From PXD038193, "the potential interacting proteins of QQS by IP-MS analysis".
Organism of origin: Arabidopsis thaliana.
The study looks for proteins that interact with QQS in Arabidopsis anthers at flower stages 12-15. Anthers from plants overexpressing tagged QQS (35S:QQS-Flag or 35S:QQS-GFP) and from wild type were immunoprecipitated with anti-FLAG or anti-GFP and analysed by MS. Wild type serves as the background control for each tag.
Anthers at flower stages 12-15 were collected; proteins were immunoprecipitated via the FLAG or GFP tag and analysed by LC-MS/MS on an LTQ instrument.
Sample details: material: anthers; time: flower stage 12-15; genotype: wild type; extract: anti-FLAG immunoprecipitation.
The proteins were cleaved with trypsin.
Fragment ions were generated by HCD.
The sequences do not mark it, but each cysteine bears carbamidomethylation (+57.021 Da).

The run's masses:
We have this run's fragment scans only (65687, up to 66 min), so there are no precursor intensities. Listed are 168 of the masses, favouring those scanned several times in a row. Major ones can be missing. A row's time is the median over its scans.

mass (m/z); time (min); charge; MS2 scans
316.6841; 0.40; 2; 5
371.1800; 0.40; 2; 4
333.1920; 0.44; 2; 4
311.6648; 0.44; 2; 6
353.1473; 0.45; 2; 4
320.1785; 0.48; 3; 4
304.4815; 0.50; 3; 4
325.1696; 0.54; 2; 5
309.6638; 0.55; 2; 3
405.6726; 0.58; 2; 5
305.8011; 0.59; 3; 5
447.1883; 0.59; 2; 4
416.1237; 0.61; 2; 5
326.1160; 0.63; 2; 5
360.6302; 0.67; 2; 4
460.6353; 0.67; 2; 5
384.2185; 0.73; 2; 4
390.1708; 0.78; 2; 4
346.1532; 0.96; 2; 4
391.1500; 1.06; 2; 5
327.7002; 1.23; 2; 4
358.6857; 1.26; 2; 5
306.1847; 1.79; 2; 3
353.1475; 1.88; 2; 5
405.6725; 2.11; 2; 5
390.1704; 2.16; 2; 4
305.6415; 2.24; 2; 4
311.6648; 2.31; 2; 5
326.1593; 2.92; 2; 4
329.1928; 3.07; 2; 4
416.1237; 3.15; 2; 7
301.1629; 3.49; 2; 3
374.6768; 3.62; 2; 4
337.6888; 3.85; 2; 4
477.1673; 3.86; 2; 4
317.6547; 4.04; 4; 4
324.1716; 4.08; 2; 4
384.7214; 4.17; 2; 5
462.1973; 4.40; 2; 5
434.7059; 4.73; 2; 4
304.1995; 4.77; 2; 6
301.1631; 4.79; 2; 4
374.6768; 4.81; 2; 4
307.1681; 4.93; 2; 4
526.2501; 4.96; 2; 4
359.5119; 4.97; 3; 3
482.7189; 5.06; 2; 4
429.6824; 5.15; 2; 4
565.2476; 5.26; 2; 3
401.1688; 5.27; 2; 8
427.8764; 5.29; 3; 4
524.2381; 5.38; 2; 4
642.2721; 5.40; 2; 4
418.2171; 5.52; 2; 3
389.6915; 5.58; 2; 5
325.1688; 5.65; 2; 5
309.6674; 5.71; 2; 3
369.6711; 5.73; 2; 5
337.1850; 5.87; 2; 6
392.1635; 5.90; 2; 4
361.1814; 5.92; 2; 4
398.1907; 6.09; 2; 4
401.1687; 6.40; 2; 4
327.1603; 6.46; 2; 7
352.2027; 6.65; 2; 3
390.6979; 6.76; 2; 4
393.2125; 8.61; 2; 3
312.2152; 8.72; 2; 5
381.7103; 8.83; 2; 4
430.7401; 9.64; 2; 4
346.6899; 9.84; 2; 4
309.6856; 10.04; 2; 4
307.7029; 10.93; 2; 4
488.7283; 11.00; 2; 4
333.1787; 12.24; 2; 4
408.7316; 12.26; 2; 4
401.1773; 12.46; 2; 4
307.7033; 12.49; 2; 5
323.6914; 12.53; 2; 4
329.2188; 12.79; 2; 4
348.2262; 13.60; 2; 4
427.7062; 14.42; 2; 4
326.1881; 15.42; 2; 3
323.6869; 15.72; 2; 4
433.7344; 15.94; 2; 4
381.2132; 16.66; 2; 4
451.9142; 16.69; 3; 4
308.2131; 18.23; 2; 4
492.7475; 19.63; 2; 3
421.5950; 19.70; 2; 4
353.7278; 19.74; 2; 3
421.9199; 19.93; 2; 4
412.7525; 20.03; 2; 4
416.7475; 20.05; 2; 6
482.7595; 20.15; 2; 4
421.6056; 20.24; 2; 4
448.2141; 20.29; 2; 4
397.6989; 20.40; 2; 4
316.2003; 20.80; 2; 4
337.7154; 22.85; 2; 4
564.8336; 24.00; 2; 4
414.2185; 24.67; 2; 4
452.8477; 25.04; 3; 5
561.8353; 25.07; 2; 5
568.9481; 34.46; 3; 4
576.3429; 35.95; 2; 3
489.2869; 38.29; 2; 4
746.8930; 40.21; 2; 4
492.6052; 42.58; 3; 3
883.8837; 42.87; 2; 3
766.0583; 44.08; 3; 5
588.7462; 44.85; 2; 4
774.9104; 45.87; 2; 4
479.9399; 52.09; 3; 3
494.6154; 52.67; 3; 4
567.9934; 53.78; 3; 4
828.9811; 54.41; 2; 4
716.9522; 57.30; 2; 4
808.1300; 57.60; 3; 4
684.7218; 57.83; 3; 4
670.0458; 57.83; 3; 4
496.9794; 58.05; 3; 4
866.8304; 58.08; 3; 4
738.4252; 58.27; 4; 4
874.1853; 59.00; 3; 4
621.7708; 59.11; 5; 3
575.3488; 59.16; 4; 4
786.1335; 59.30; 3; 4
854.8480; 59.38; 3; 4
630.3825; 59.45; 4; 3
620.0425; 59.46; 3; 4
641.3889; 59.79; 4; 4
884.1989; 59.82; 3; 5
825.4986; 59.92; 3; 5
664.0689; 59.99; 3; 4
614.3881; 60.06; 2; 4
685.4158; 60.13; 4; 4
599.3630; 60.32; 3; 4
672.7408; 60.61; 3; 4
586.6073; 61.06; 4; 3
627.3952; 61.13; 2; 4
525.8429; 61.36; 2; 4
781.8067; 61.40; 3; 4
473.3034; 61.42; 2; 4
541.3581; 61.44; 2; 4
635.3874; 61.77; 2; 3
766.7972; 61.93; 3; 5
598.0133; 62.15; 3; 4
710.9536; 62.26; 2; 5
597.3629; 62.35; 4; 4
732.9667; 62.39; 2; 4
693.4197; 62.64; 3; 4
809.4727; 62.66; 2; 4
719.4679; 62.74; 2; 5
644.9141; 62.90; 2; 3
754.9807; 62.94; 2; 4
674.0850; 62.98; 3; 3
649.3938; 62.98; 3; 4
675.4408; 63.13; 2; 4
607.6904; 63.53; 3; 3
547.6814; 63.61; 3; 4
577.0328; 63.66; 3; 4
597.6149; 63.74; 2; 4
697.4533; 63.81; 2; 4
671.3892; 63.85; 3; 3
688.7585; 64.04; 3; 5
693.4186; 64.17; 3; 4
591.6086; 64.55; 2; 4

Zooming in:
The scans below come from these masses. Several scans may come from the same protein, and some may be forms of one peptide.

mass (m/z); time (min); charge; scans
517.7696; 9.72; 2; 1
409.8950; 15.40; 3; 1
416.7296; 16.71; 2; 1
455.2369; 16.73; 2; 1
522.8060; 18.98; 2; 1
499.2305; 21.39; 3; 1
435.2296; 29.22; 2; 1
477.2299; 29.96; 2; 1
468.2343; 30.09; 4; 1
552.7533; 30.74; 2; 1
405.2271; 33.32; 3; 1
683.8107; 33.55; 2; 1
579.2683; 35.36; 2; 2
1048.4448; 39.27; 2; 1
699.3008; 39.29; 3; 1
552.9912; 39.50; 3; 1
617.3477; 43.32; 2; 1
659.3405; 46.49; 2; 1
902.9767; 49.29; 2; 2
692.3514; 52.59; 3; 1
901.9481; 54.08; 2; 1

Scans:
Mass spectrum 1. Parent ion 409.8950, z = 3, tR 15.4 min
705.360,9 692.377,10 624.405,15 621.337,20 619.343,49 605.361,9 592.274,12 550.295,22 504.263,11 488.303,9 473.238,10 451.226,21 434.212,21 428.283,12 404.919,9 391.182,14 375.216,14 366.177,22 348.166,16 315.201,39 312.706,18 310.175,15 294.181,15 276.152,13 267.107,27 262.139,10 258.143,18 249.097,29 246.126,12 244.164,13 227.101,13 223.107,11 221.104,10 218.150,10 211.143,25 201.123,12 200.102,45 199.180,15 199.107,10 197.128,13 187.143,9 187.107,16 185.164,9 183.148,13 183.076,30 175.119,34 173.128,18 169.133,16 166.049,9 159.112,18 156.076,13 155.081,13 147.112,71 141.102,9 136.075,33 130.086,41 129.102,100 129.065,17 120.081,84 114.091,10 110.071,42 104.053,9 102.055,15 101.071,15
Likeliest peptide: KPEIALEHYK
Posterior probability: 90%
Next best: -
Source protein: Pentatricopeptide repeat-containing protein At3g49240, mitochondrial (EMB1796, Q9M3A8)
Peak identities:
imm E 102.055
imm H 110.071
y1-H2O 129.102
y1-NH3 130.086
imm Y 136.075
y1 147.112
y2 310.175
y9(2+) 550.295

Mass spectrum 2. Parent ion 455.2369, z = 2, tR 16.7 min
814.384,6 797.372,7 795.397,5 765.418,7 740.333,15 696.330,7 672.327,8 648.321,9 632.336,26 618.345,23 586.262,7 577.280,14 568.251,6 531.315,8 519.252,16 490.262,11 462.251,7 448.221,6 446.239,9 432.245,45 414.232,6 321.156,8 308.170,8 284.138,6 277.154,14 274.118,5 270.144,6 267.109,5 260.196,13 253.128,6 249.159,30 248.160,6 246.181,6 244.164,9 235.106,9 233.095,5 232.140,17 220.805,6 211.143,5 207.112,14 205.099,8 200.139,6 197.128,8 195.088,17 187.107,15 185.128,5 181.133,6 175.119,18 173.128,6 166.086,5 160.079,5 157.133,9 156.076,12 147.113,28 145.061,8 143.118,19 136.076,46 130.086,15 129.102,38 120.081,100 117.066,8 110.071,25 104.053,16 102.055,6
Likeliest peptide: GSFSVPSTK
Posterior probability: 99%
Next best: -
Source protein: UDP-glycosyltransferase 74E2 (UGT74E2, Q9SYK9) (or a close relative)
Peak identities:
a2 117.066
imm F 120.081
y1-H2O 129.102
y1-NH3 130.086
b2 145.061
y1 147.113
y2 248.160
b3-H2O 274.118
y4-H2O 414.232
y4 432.245
y5 531.315
y6 618.345
y7 765.418

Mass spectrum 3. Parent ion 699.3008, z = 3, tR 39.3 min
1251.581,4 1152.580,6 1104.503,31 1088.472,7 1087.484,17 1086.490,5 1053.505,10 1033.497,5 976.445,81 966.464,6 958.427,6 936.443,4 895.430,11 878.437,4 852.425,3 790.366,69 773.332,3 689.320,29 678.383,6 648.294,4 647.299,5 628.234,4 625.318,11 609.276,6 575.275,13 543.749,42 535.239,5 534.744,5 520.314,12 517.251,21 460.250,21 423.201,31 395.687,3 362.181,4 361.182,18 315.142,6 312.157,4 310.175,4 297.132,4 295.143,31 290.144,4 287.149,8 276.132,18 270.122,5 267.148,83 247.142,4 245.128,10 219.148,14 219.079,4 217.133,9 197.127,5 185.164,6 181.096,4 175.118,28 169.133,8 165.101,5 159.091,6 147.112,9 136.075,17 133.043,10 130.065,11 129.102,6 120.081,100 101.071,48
Likeliest peptide: VFDDGIYCCAGCGTPLYK
Posterior probability: 85%
Next best: -
Source protein: Peptide methionine sulfoxide reductase B2, chloroplastic (MSRB2, Q9C5C8)
Peak identities:
imm F 120.081
y1-H2O 129.102
imm C(cam) 133.043
imm Y 136.075
y1 147.112
a2 219.148
b2 247.142
y2 310.175
y4 520.314
b6 647.299
y6 678.383
y13-NH3(2+) 773.332
y8 895.430
y9 966.464

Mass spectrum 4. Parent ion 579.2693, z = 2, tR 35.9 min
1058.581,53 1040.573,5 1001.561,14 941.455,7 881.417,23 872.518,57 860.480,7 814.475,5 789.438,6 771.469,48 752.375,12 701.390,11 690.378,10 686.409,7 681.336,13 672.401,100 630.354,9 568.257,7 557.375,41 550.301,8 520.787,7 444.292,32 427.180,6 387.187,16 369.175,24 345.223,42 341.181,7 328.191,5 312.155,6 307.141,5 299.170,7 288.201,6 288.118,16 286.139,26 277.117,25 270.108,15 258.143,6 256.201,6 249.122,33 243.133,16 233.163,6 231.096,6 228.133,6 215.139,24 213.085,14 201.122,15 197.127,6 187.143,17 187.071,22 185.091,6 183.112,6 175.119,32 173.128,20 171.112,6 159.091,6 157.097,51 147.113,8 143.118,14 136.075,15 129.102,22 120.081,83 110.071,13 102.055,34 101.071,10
Likeliest peptide: FEEAMEVFR
Posterior probability: 99%
Next best: -
Source protein: Pentatricopeptide repeat-containing protein At3g49240, mitochondrial (EMB1796, Q9M3A8)
Peak identities:
imm E 102.055
imm F 120.081
y1 175.119
a2 249.122
b2 277.117
y4 550.301
y5 681.336
y6 752.375
y7 881.417
Likely also present: VGETVDLVGLR, charge 2, m/z 579.33; its peaks: b2 157.097, b3 286.139, y2 288.201, y3 345.223, b4 387.187, y4 444.292, y5 557.375, y6 672.401, y7 771.469, y8 872.518, y9 1001.561, y10 1058.581

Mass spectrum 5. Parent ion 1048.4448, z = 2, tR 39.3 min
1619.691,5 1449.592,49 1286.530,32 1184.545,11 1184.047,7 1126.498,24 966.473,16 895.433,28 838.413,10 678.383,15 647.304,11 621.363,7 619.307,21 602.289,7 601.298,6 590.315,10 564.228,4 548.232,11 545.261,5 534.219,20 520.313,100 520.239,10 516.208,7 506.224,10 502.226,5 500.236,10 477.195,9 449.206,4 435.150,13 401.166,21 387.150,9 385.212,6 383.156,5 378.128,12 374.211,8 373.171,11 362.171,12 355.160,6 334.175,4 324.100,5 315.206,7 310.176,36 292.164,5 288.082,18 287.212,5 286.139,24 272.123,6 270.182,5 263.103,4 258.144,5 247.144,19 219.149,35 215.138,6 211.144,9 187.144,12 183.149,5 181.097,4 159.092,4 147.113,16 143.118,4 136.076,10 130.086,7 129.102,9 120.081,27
The same neutral mass as scan 3, at another charge and at about the same time. Shared peaks include scan 3's b2, b6, y1, y2, y4, y6, y8 and y9.
Likeliest peptide: VFDDGIYCCAGCGTPLYK
Posterior probability: 99%
Next best: -
Source protein: Peptide methionine sulfoxide reductase B2, chloroplastic (MSRB2, Q9C5C8)
Peak identities:
imm F 120.081
y1-H2O 129.102
y1-NH3 130.086
imm Y 136.076
y1 147.113
int(PL-CO) 183.149
int(PL) 211.144
a2 219.149
b2 247.144
int(FD) 263.103
int(DGI) 286.139
int(DDG) 288.082
y2-H2O 292.164
y2 310.176
int(YC) 324.100
a3 334.175
b3 362.171
int(FDD) 378.128
int(DDGI) 401.166
int(FDDG) 435.150
a4 449.206
b4 477.195
a5 506.224
b5-H2O 516.208
y4 520.313
b5 534.219
a6 619.307
y5 621.363
b6 647.304
y6 678.383
y7 838.413
y8 895.433
y9 966.473
y10 1126.498
y11 1286.530
y12 1449.592
y14 1619.691

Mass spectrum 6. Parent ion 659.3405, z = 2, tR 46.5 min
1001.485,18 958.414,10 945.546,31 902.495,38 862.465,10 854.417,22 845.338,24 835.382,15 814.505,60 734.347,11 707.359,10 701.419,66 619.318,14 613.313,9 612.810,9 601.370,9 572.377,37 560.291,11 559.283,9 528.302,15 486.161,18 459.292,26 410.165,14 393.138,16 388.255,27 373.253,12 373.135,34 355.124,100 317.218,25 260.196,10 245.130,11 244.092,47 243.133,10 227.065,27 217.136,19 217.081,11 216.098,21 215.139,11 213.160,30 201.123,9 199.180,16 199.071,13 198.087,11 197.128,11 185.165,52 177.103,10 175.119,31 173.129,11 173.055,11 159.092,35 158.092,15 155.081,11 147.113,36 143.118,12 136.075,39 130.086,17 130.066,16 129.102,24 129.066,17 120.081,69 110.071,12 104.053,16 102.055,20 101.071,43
Likeliest peptide: EDQMLELAAGLK
Posterior probability: 99%
Next best: -
Source protein: UDP-glycosyltransferase 74E2 (UGT74E2, Q9SYK9)
Peak identities:
imm Q 101.071
a1 102.055
imm M 104.053
y1-H2O 129.102
y1-NH3 130.086
y1 147.113
a2 217.081
b2-H2O 227.065
y2 260.196
y3 317.218
b3-H2O 355.124
b3 373.135
y4 388.255
y5 459.292
b4-H2O 486.161
y10-H2O(2+) 528.302
y6 572.377
y7 701.419
y8 814.505
y9 945.546

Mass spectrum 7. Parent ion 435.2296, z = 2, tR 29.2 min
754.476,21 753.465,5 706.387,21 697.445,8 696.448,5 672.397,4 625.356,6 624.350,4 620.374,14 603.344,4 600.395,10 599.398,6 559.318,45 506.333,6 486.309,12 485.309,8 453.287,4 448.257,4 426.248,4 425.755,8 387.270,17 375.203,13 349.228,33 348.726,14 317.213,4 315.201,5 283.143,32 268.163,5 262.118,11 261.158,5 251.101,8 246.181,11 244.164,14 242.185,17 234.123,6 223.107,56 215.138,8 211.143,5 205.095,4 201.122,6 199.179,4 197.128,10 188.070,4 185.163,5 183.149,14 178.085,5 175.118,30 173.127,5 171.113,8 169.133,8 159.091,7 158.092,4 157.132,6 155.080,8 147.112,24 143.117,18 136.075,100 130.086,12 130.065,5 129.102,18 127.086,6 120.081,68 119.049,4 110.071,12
Likeliest peptide: YFGDVLR
Posterior probability: 95%
Next best: -
Source protein: ARM repeat superfamily protein (IMB4, Q8W498)
Peak identities:
imm F 120.081
imm Y 136.075
y1-NH3 158.092
y1 175.118
a2 283.143
y3 387.270
y5 559.318
y6 706.387

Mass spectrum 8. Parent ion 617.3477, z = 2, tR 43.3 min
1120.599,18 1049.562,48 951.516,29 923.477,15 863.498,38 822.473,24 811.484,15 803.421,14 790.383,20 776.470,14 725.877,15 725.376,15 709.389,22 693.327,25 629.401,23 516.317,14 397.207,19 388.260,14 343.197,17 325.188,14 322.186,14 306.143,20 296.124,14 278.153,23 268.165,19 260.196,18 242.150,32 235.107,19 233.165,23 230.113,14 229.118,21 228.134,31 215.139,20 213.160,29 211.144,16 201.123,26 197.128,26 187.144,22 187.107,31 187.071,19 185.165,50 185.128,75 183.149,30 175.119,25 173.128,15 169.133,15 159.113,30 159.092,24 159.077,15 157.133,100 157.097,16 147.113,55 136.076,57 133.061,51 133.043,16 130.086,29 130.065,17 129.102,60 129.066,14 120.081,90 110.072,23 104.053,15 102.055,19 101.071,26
Likeliest peptide: LAGESFLQQLK
Posterior probability: 99%
Next best: -
Source protein: Uncharacterized protein AT4g38370 (F22I13.140, Q9SVE8)
Peak identities:
imm Q 101.071
imm E 102.055
imm F 120.081
y1-H2O 129.102
y1-NH3 130.086
y1 147.113
a2 157.133
b2 185.128
b3 242.150
y2 260.196
y3 388.260
y4 516.317
y5 629.401
y6 776.470
y7 863.498
y9 1049.562
y10 1120.599

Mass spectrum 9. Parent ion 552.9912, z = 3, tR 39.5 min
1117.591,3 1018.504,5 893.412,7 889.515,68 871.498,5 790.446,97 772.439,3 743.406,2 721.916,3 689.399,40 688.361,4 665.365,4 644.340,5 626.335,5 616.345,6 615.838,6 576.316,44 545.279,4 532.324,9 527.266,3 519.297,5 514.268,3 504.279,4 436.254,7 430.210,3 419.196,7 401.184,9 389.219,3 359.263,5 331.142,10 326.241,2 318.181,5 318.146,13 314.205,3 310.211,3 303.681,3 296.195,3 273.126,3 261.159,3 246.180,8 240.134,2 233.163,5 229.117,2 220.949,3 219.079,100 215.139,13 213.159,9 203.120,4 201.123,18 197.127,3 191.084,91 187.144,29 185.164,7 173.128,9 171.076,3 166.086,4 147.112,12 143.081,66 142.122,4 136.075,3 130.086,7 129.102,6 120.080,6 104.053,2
Likeliest peptide: LTLVLVSDKPSPPYK
Posterior probability: 60%
Next best: ITLVLVSDKPSPPYK (25%)
Source protein: UDP-glycosyltransferase 74E2 (UGT74E2, Q9SYK9) (or a close relative)
Peak identities under the best match:
y1-H2O 129.102
y1-NH3 130.086
imm Y 136.075
y1 147.112
a2 187.144
b2-H2O 197.127
b2 215.139
b3-H2O 310.211
y3-H2O 389.219
y4 504.279
y11(2+) 615.838
y11(2+) isotope 616.345
y12(2+) 665.365
y6 688.361
y13(2+) 721.916
y14(2+) 772.439
y9 1018.504
y10 1117.591

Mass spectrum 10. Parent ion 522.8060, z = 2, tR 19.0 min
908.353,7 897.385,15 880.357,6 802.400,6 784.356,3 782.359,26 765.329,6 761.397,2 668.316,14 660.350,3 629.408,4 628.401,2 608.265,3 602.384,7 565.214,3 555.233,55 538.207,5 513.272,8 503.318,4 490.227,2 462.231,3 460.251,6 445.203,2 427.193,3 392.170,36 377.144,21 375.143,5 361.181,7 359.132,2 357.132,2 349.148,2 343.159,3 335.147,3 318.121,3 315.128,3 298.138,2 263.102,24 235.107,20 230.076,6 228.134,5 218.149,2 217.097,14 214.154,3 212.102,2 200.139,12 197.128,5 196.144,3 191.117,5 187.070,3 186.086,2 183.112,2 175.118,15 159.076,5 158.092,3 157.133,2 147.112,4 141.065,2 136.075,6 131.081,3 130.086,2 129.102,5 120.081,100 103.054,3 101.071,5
Likeliest peptide: ASANVVSVVAK
Posterior probability: 90%
Next best: -
Source protein: ARM repeat superfamily protein (IMB4, Q8W498)
Peak identities:
y1-H2O 129.102
y1-NH3 130.086
a2 131.081
b2-H2O 141.065
y1 147.112
b2 159.076
y2-H2O 200.139
b3-H2O 212.102
y2 218.149
y5 503.318
y6 602.384

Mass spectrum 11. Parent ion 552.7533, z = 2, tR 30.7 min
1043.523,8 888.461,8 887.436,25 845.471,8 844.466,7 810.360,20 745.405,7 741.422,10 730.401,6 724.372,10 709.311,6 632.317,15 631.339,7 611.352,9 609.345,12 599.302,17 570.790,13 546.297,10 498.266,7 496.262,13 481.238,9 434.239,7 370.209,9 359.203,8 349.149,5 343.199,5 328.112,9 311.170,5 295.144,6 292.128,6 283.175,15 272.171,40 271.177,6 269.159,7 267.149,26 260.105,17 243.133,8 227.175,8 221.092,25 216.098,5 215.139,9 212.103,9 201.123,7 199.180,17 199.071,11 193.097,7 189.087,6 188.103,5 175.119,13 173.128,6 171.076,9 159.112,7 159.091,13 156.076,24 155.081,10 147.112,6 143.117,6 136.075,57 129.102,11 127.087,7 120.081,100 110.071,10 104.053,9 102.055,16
Likeliest peptide: FFTSWDSSK
Posterior probability: 90%
Next best: -
Source protein: Villin-4 (VLN4, O65570)
Peak identities:
imm F 120.081
y1-H2O 129.102
y1 147.112
imm W 159.091
a2 267.149
b2 295.144
y6 709.311
y7 810.360
Likely also present: YGAGIGPGVYDIHSPR, charge 3, m/z 553.61; its peaks: y1 175.119, b2 221.092, y2 272.171, b3 292.128, b4 349.149, y3 359.203, y4 496.262, y5 609.345, y6 724.372, y7 887.436, y9 1043.523

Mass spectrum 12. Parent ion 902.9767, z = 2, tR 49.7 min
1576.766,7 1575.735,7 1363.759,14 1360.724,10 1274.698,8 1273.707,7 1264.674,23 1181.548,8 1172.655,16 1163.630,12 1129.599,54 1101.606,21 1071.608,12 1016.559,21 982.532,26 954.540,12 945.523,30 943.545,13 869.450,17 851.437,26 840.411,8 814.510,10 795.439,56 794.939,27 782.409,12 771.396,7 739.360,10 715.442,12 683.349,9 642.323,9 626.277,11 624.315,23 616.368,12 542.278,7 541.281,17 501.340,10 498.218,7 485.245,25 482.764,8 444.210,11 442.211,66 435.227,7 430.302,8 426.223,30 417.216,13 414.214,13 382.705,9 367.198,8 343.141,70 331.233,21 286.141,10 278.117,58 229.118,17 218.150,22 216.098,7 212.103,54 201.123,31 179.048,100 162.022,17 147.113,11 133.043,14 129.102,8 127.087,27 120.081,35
Likeliest peptide: unassigned

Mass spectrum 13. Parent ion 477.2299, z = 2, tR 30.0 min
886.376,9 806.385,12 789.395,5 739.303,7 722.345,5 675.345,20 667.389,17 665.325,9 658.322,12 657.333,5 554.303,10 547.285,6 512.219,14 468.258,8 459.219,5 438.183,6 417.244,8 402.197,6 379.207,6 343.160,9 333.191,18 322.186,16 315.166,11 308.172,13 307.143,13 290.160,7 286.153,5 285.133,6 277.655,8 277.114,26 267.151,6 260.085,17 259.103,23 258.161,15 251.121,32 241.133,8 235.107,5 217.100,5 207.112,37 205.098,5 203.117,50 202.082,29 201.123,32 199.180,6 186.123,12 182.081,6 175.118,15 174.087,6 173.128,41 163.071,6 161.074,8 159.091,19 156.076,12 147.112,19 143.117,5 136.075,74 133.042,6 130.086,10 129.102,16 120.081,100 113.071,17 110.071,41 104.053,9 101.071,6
Likeliest peptide: FMQDVWK
Posterior probability: 99%
Next best: -
Source protein: UDP-glycosyltransferase 74E2 (UGT74E2, Q9SYK9)
Peak identities:
imm Q 101.071
imm M 104.053
imm F 120.081
y1-H2O 129.102
y1-NH3 130.086
y1 147.112
imm W 159.091
a2 251.121
y2 333.191
int(QDV) 343.160
y4 547.285
y5-H2O 657.333
y5-NH3 658.322
y5 675.345
y6 806.385

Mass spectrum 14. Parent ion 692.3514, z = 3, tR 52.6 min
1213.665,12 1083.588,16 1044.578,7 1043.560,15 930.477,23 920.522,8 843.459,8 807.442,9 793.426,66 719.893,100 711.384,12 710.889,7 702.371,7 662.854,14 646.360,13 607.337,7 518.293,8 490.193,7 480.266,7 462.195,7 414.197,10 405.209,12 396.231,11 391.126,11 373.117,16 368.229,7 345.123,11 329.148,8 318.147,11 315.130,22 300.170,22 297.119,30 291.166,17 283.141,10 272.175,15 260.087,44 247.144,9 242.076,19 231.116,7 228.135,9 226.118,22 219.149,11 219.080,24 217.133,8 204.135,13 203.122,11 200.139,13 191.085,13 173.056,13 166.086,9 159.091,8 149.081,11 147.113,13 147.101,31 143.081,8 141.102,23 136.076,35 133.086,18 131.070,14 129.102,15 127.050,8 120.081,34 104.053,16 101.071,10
Likeliest peptide: GDSMVFPQGLLHFQLNSGK
Posterior probability: 99%
Next best: -
Source protein: Germin-like protein subfamily 3 member 3 (GER3, P94072)
Peak identities:
imm Q 101.071
imm M 104.053
imm F 120.081
y1-H2O 129.102
y1 147.113
b2 173.056
int(SM-CO) 191.085
int(LN-CO) 200.139
int(MV-CO) 203.122
y2 204.135
int(SM) 219.080
int(VF-CO) 219.149
int(PQ) 226.118
int(LN) 228.135
int(MV) 231.116
b3-H2O 242.076
int(VF) 247.144
b3 260.087
int(PQG) 283.141
y3 291.166
int(SMV) 318.147
b4-H2O 373.117
b4 391.126
y4 405.209
b5 490.193
y5 518.293
y11(2+) 607.337
y12-NH3(2+) 662.854
y13-H2O(2+) 710.889
y13-NH3(2+) 711.384
y13(2+) 719.893
y7 793.426
y8 930.477
y9 1043.560
y11 1213.665

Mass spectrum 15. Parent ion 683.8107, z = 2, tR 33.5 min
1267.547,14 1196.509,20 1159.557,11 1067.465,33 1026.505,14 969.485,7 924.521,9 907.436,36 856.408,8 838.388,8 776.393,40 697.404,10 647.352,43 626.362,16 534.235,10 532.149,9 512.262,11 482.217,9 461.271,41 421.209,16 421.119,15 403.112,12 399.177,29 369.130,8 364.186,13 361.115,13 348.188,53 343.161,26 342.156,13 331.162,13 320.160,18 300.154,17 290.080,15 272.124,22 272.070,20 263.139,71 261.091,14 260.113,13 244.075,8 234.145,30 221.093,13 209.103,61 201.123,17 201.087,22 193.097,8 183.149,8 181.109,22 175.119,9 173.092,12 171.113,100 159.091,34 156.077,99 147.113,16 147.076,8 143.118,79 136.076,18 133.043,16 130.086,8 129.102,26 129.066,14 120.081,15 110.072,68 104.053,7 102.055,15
Likeliest peptide: VAECMEWLNSK
Posterior probability: 99%
Next best: -
Source protein: UDP-glycosyltransferase 74E2 (UGT74E2, Q9SYK9)
Peak identities:
imm E 102.055
imm M 104.053
y1-H2O 129.102
y1-NH3 130.086
imm C(cam) 133.043
a2 143.118
y1 147.113
imm W 159.091
b2 171.113
int(AE-CO) 173.092
int(AE) 201.087
y2 234.145
int(ME) 261.091
int(EC-H2O) 272.070
int(EC) 290.080
b3 300.154
y3-NH3 331.162
y3 348.188
int(AEC) 361.115
int(ECM-H2O) 403.112
int(ECM) 421.119
y4 461.271
y8(2+) 534.235
y5 647.352
y6 776.393
y7 907.436
y8 1067.465
y9 1196.509
y10 1267.547

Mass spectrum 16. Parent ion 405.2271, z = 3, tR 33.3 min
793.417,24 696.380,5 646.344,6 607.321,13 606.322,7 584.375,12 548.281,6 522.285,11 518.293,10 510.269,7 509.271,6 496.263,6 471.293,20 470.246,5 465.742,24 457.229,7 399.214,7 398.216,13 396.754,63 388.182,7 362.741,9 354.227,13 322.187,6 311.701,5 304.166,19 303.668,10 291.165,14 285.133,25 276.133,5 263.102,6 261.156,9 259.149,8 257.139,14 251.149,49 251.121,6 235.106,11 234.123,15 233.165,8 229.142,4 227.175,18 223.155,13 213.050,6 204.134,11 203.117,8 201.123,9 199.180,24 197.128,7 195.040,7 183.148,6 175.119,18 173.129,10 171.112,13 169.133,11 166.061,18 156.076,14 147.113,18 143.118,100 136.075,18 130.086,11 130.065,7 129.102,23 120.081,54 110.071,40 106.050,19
Against scan 14, the neutral mass is about 861.37 Da lighter. Recurring here: that scan's y1, y2, y3, y5 and y7.
Likeliest peptide: GLLHFQLNSGK
Posterior probability: 99%
Next best: -
Source protein: Germin-like protein subfamily 3 member 3 (GER3, P94072)
Peak identities:
imm H 110.071
imm F 120.081
y1-H2O 129.102
y1-NH3 130.086
a2 143.118
y1 147.113
b2 171.112
y2 204.134
y3 291.165
y4-NH3 388.182
int(LHF) 398.216
y8-NH3(2+) 457.229
y8(2+) 465.742
y5 518.293
y9(2+) 522.285
y6 646.344
b6 696.380
y7 793.417

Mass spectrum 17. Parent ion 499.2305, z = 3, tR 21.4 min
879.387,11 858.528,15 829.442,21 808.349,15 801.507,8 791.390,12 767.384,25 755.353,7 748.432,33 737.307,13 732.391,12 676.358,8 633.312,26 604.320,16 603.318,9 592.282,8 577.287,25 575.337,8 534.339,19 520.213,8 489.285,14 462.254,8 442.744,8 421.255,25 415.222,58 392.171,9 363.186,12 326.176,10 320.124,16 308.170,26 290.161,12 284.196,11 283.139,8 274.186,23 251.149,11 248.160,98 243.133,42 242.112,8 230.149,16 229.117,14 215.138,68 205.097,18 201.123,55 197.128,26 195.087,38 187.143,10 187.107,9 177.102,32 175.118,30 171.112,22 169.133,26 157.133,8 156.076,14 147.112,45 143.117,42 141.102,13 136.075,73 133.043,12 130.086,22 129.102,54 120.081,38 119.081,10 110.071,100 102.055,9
Likeliest peptide: IEITCAACGGHLGH
Posterior probability: 95%
Next best: -
Source protein: Peptide methionine sulfoxide reductase B2, chloroplastic (MSRB2, Q9C5C8)
Peak identities:
imm E 102.055
imm H 110.071
imm C(cam) 133.043
y1 156.076
y2-H2O 195.087
a2 215.138
b2 243.133
y3-H2O 308.170
y3 326.176
y10(2+) 520.213
y6 577.287
y7 737.307
y8 808.349
y9 879.387

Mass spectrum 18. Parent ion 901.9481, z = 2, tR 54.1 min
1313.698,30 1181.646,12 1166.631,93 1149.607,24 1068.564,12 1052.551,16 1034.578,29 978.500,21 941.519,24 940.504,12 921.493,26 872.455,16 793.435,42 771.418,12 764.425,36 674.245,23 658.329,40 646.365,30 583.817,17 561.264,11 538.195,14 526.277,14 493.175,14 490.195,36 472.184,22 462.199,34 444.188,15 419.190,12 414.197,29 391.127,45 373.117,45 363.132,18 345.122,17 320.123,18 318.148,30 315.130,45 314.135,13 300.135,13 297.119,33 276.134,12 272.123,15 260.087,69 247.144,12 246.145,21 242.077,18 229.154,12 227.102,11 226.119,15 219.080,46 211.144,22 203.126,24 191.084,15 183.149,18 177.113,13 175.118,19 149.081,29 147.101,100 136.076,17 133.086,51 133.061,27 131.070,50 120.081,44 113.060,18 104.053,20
Compared with scan 14, the neutral mass is about 272.15 Da lighter. Recurring here: that scan's b3, b4 and b5. Moved by the same mass: scan 14's y4 to 133.061 (y1 here), y5 to 246.145 (y2 here), y8 to 658.329 (y5 here), y9 to 771.418 (y6 here), y11 to 941.519 (y8 here).
Likeliest peptide: GDSMVFPQGLLHFQLN
Posterior probability: 99%
Next best: -
Source protein: Germin-like protein subfamily 3 member 3 (GER3, P94072)
Peak identities:
imm M 104.053
imm F 120.081
y1 133.061
b3-H2O 242.077
y2 246.145
b3 260.087
int(SMV-H2O) 300.135
int(SMV) 318.148
a4 363.132
b4-H2O 373.117
b4 391.127
a5 462.199
b5-H2O 472.184
b5 490.195
int(LHFQ) 526.277
y10(2+) 583.817
int(PQGLLH) 646.365
y5 658.329
y6 771.418
y8 941.519
y9-NH3 1052.551
y10-NH3 1149.607
y10 1166.631
y11 1313.698

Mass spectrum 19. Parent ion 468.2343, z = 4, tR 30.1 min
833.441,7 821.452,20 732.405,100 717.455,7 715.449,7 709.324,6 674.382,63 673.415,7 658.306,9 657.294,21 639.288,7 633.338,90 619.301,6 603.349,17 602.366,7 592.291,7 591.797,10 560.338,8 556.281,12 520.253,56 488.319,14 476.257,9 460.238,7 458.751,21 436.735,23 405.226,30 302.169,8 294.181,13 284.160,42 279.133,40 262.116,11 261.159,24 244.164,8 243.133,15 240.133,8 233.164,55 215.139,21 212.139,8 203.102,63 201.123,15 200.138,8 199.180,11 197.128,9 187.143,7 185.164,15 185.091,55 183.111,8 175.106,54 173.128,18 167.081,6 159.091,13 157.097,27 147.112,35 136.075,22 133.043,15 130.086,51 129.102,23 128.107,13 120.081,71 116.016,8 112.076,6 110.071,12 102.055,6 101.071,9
Likeliest peptide: IEITCAACGGHLGHVFK
Posterior probability: 90%
Next best: -
Source protein: Peptide methionine sulfoxide reductase B2, chloroplastic (MSRB2, Q9C5C8)
Peak identities:
imm E 102.055
imm H 110.071
imm F 120.081
y1-H2O 129.102
y1-NH3 130.086
imm C(cam) 133.043
y1 147.112
y3(2+) 197.128
a2 215.139
b2 243.133
y2 294.181
y9(2+) 476.257
y10(2+) 556.281
y11(2+) 591.797

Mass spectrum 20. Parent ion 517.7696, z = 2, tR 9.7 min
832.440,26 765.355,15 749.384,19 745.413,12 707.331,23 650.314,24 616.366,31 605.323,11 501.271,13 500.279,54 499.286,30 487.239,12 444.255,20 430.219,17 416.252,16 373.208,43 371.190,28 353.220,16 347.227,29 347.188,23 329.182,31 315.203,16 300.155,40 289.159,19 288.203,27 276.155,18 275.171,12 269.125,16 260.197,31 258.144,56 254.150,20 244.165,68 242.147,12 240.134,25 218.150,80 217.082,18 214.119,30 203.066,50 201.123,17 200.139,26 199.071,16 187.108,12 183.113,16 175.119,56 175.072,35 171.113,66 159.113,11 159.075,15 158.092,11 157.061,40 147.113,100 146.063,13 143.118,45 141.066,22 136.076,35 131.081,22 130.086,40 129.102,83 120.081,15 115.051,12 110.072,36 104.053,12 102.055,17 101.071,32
Likeliest peptide: VAVCGTVGSGK
Posterior probability: 99%
Next best: -
Source protein: ABC transporter C family member 3 (ABCC3, Q9LK64) (or a close relative)
Peak identities:
y1-H2O 129.102
y1-NH3 130.086
a2 143.118
y1 147.113
b2 171.113
y2-NH3 187.108
b5 487.239
y7 605.323
y8 765.355
Likely also present: SDSESITAPK, charge 2, m/z 517.75; its peaks: b2 203.066, y2 244.165, y3 315.203, y4 416.252, y6 616.366, y7 745.413, y8 832.440

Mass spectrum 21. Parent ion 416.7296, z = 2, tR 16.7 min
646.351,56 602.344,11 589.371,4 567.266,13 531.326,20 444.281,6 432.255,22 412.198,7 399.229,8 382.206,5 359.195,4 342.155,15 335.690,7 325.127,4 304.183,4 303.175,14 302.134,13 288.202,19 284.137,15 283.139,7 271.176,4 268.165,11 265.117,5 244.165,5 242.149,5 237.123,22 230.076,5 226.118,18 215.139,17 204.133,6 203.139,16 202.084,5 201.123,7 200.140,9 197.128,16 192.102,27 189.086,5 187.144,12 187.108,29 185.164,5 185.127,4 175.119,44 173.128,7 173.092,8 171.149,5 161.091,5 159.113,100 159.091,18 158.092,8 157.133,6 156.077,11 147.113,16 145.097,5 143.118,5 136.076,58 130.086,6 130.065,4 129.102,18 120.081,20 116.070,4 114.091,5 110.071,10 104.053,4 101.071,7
Likeliest peptide: SVDVGSLR
Posterior probability: 95%
Next best: -
Source protein: Cytochrome b-c1 complex subunit Rieske-1, mitochondrial (UCR1-1, Q94JS0) (or a close relative)
Peak identities:
y1-NH3 158.092
a2 159.113
y1 175.119
b2 187.108
y2-NH3 271.176
y2 288.202
b3 302.134
y4 432.255
y5 531.326
y6 646.351

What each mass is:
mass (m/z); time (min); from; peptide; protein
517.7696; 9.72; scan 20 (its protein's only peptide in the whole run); VAVCGTVGSGK; ABCC3 (or a close relative) (rests on one peptide)
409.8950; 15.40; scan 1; KPEIALEHYK; EMB1796
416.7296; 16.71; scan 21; SVDVGSLR; UCR1-1 (or a close relative)
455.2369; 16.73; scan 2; GSFSVPSTK; UGT74E2 (or a close relative)
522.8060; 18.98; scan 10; ASANVVSVVAK; IMB4
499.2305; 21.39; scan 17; IEITCAACGGHLGH; MSRB2
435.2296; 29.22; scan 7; YFGDVLR; IMB4
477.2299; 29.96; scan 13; FMQDVWK; UGT74E2
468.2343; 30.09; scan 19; IEITCAACGGHLGHVFK; MSRB2
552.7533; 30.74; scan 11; FFTSWDSSK; VLN4
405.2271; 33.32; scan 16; GLLHFQLNSGK; GER3
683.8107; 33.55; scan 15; VAECMEWLNSK; UGT74E2
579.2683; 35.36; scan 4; FEEAMEVFR; EMB1796
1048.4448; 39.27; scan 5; VFDDGIYCCAGCGTPLYK; MSRB2
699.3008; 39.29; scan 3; VFDDGIYCCAGCGTPLYK; MSRB2
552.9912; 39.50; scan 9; LTLVLVSDKPSPPYK (I or L uncertain); UGT74E2 (or a close relative)
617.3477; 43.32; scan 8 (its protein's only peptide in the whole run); LAGESFLQQLK; F22I13.140 (rests on one peptide)
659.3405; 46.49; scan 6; EDQMLELAAGLK; UGT74E2
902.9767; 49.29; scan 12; unknown; -
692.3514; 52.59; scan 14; GDSMVFPQGLLHFQLNSGK; GER3
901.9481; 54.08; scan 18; GDSMVFPQGLLHFQLN; GER3

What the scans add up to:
- Scans 1 and 4: 2 peptides of Pentatricopeptide repeat-containing protein At3g49240, mitochondrial (EMB1796, Q9M3A8). These scans cover residues 180-189 and 366-374 of its 629 residues.
- Scans 2, 6, 9, 13 and 15: 5 peptides of UDP-glycosyltransferase 74E2 (UGT74E2, Q9SYK9). These scans cover residues 35-49, 146-154, 257-267, 285-296 and 380-386 of its 453 residues. 2 of the peptides could also come from a close relative.
- Scans 3, 5, 17 and 19: 3 peptides of Peptide methionine sulfoxide reductase B2, chloroplastic (MSRB2, Q9C5C8). These scans cover residues 108-125 and 158-174 of its 202 residues.
- Scans 7 and 10: 2 peptides of ARM repeat superfamily protein (IMB4, Q8W498). These scans cover residues 98-108 and 903-909 of its 1048 residues.
- Scans 14, 16 and 18: 3 peptides of Germin-like protein subfamily 3 member 3 (GER3, P94072). These scans cover residues 138-156 of its 211 residues.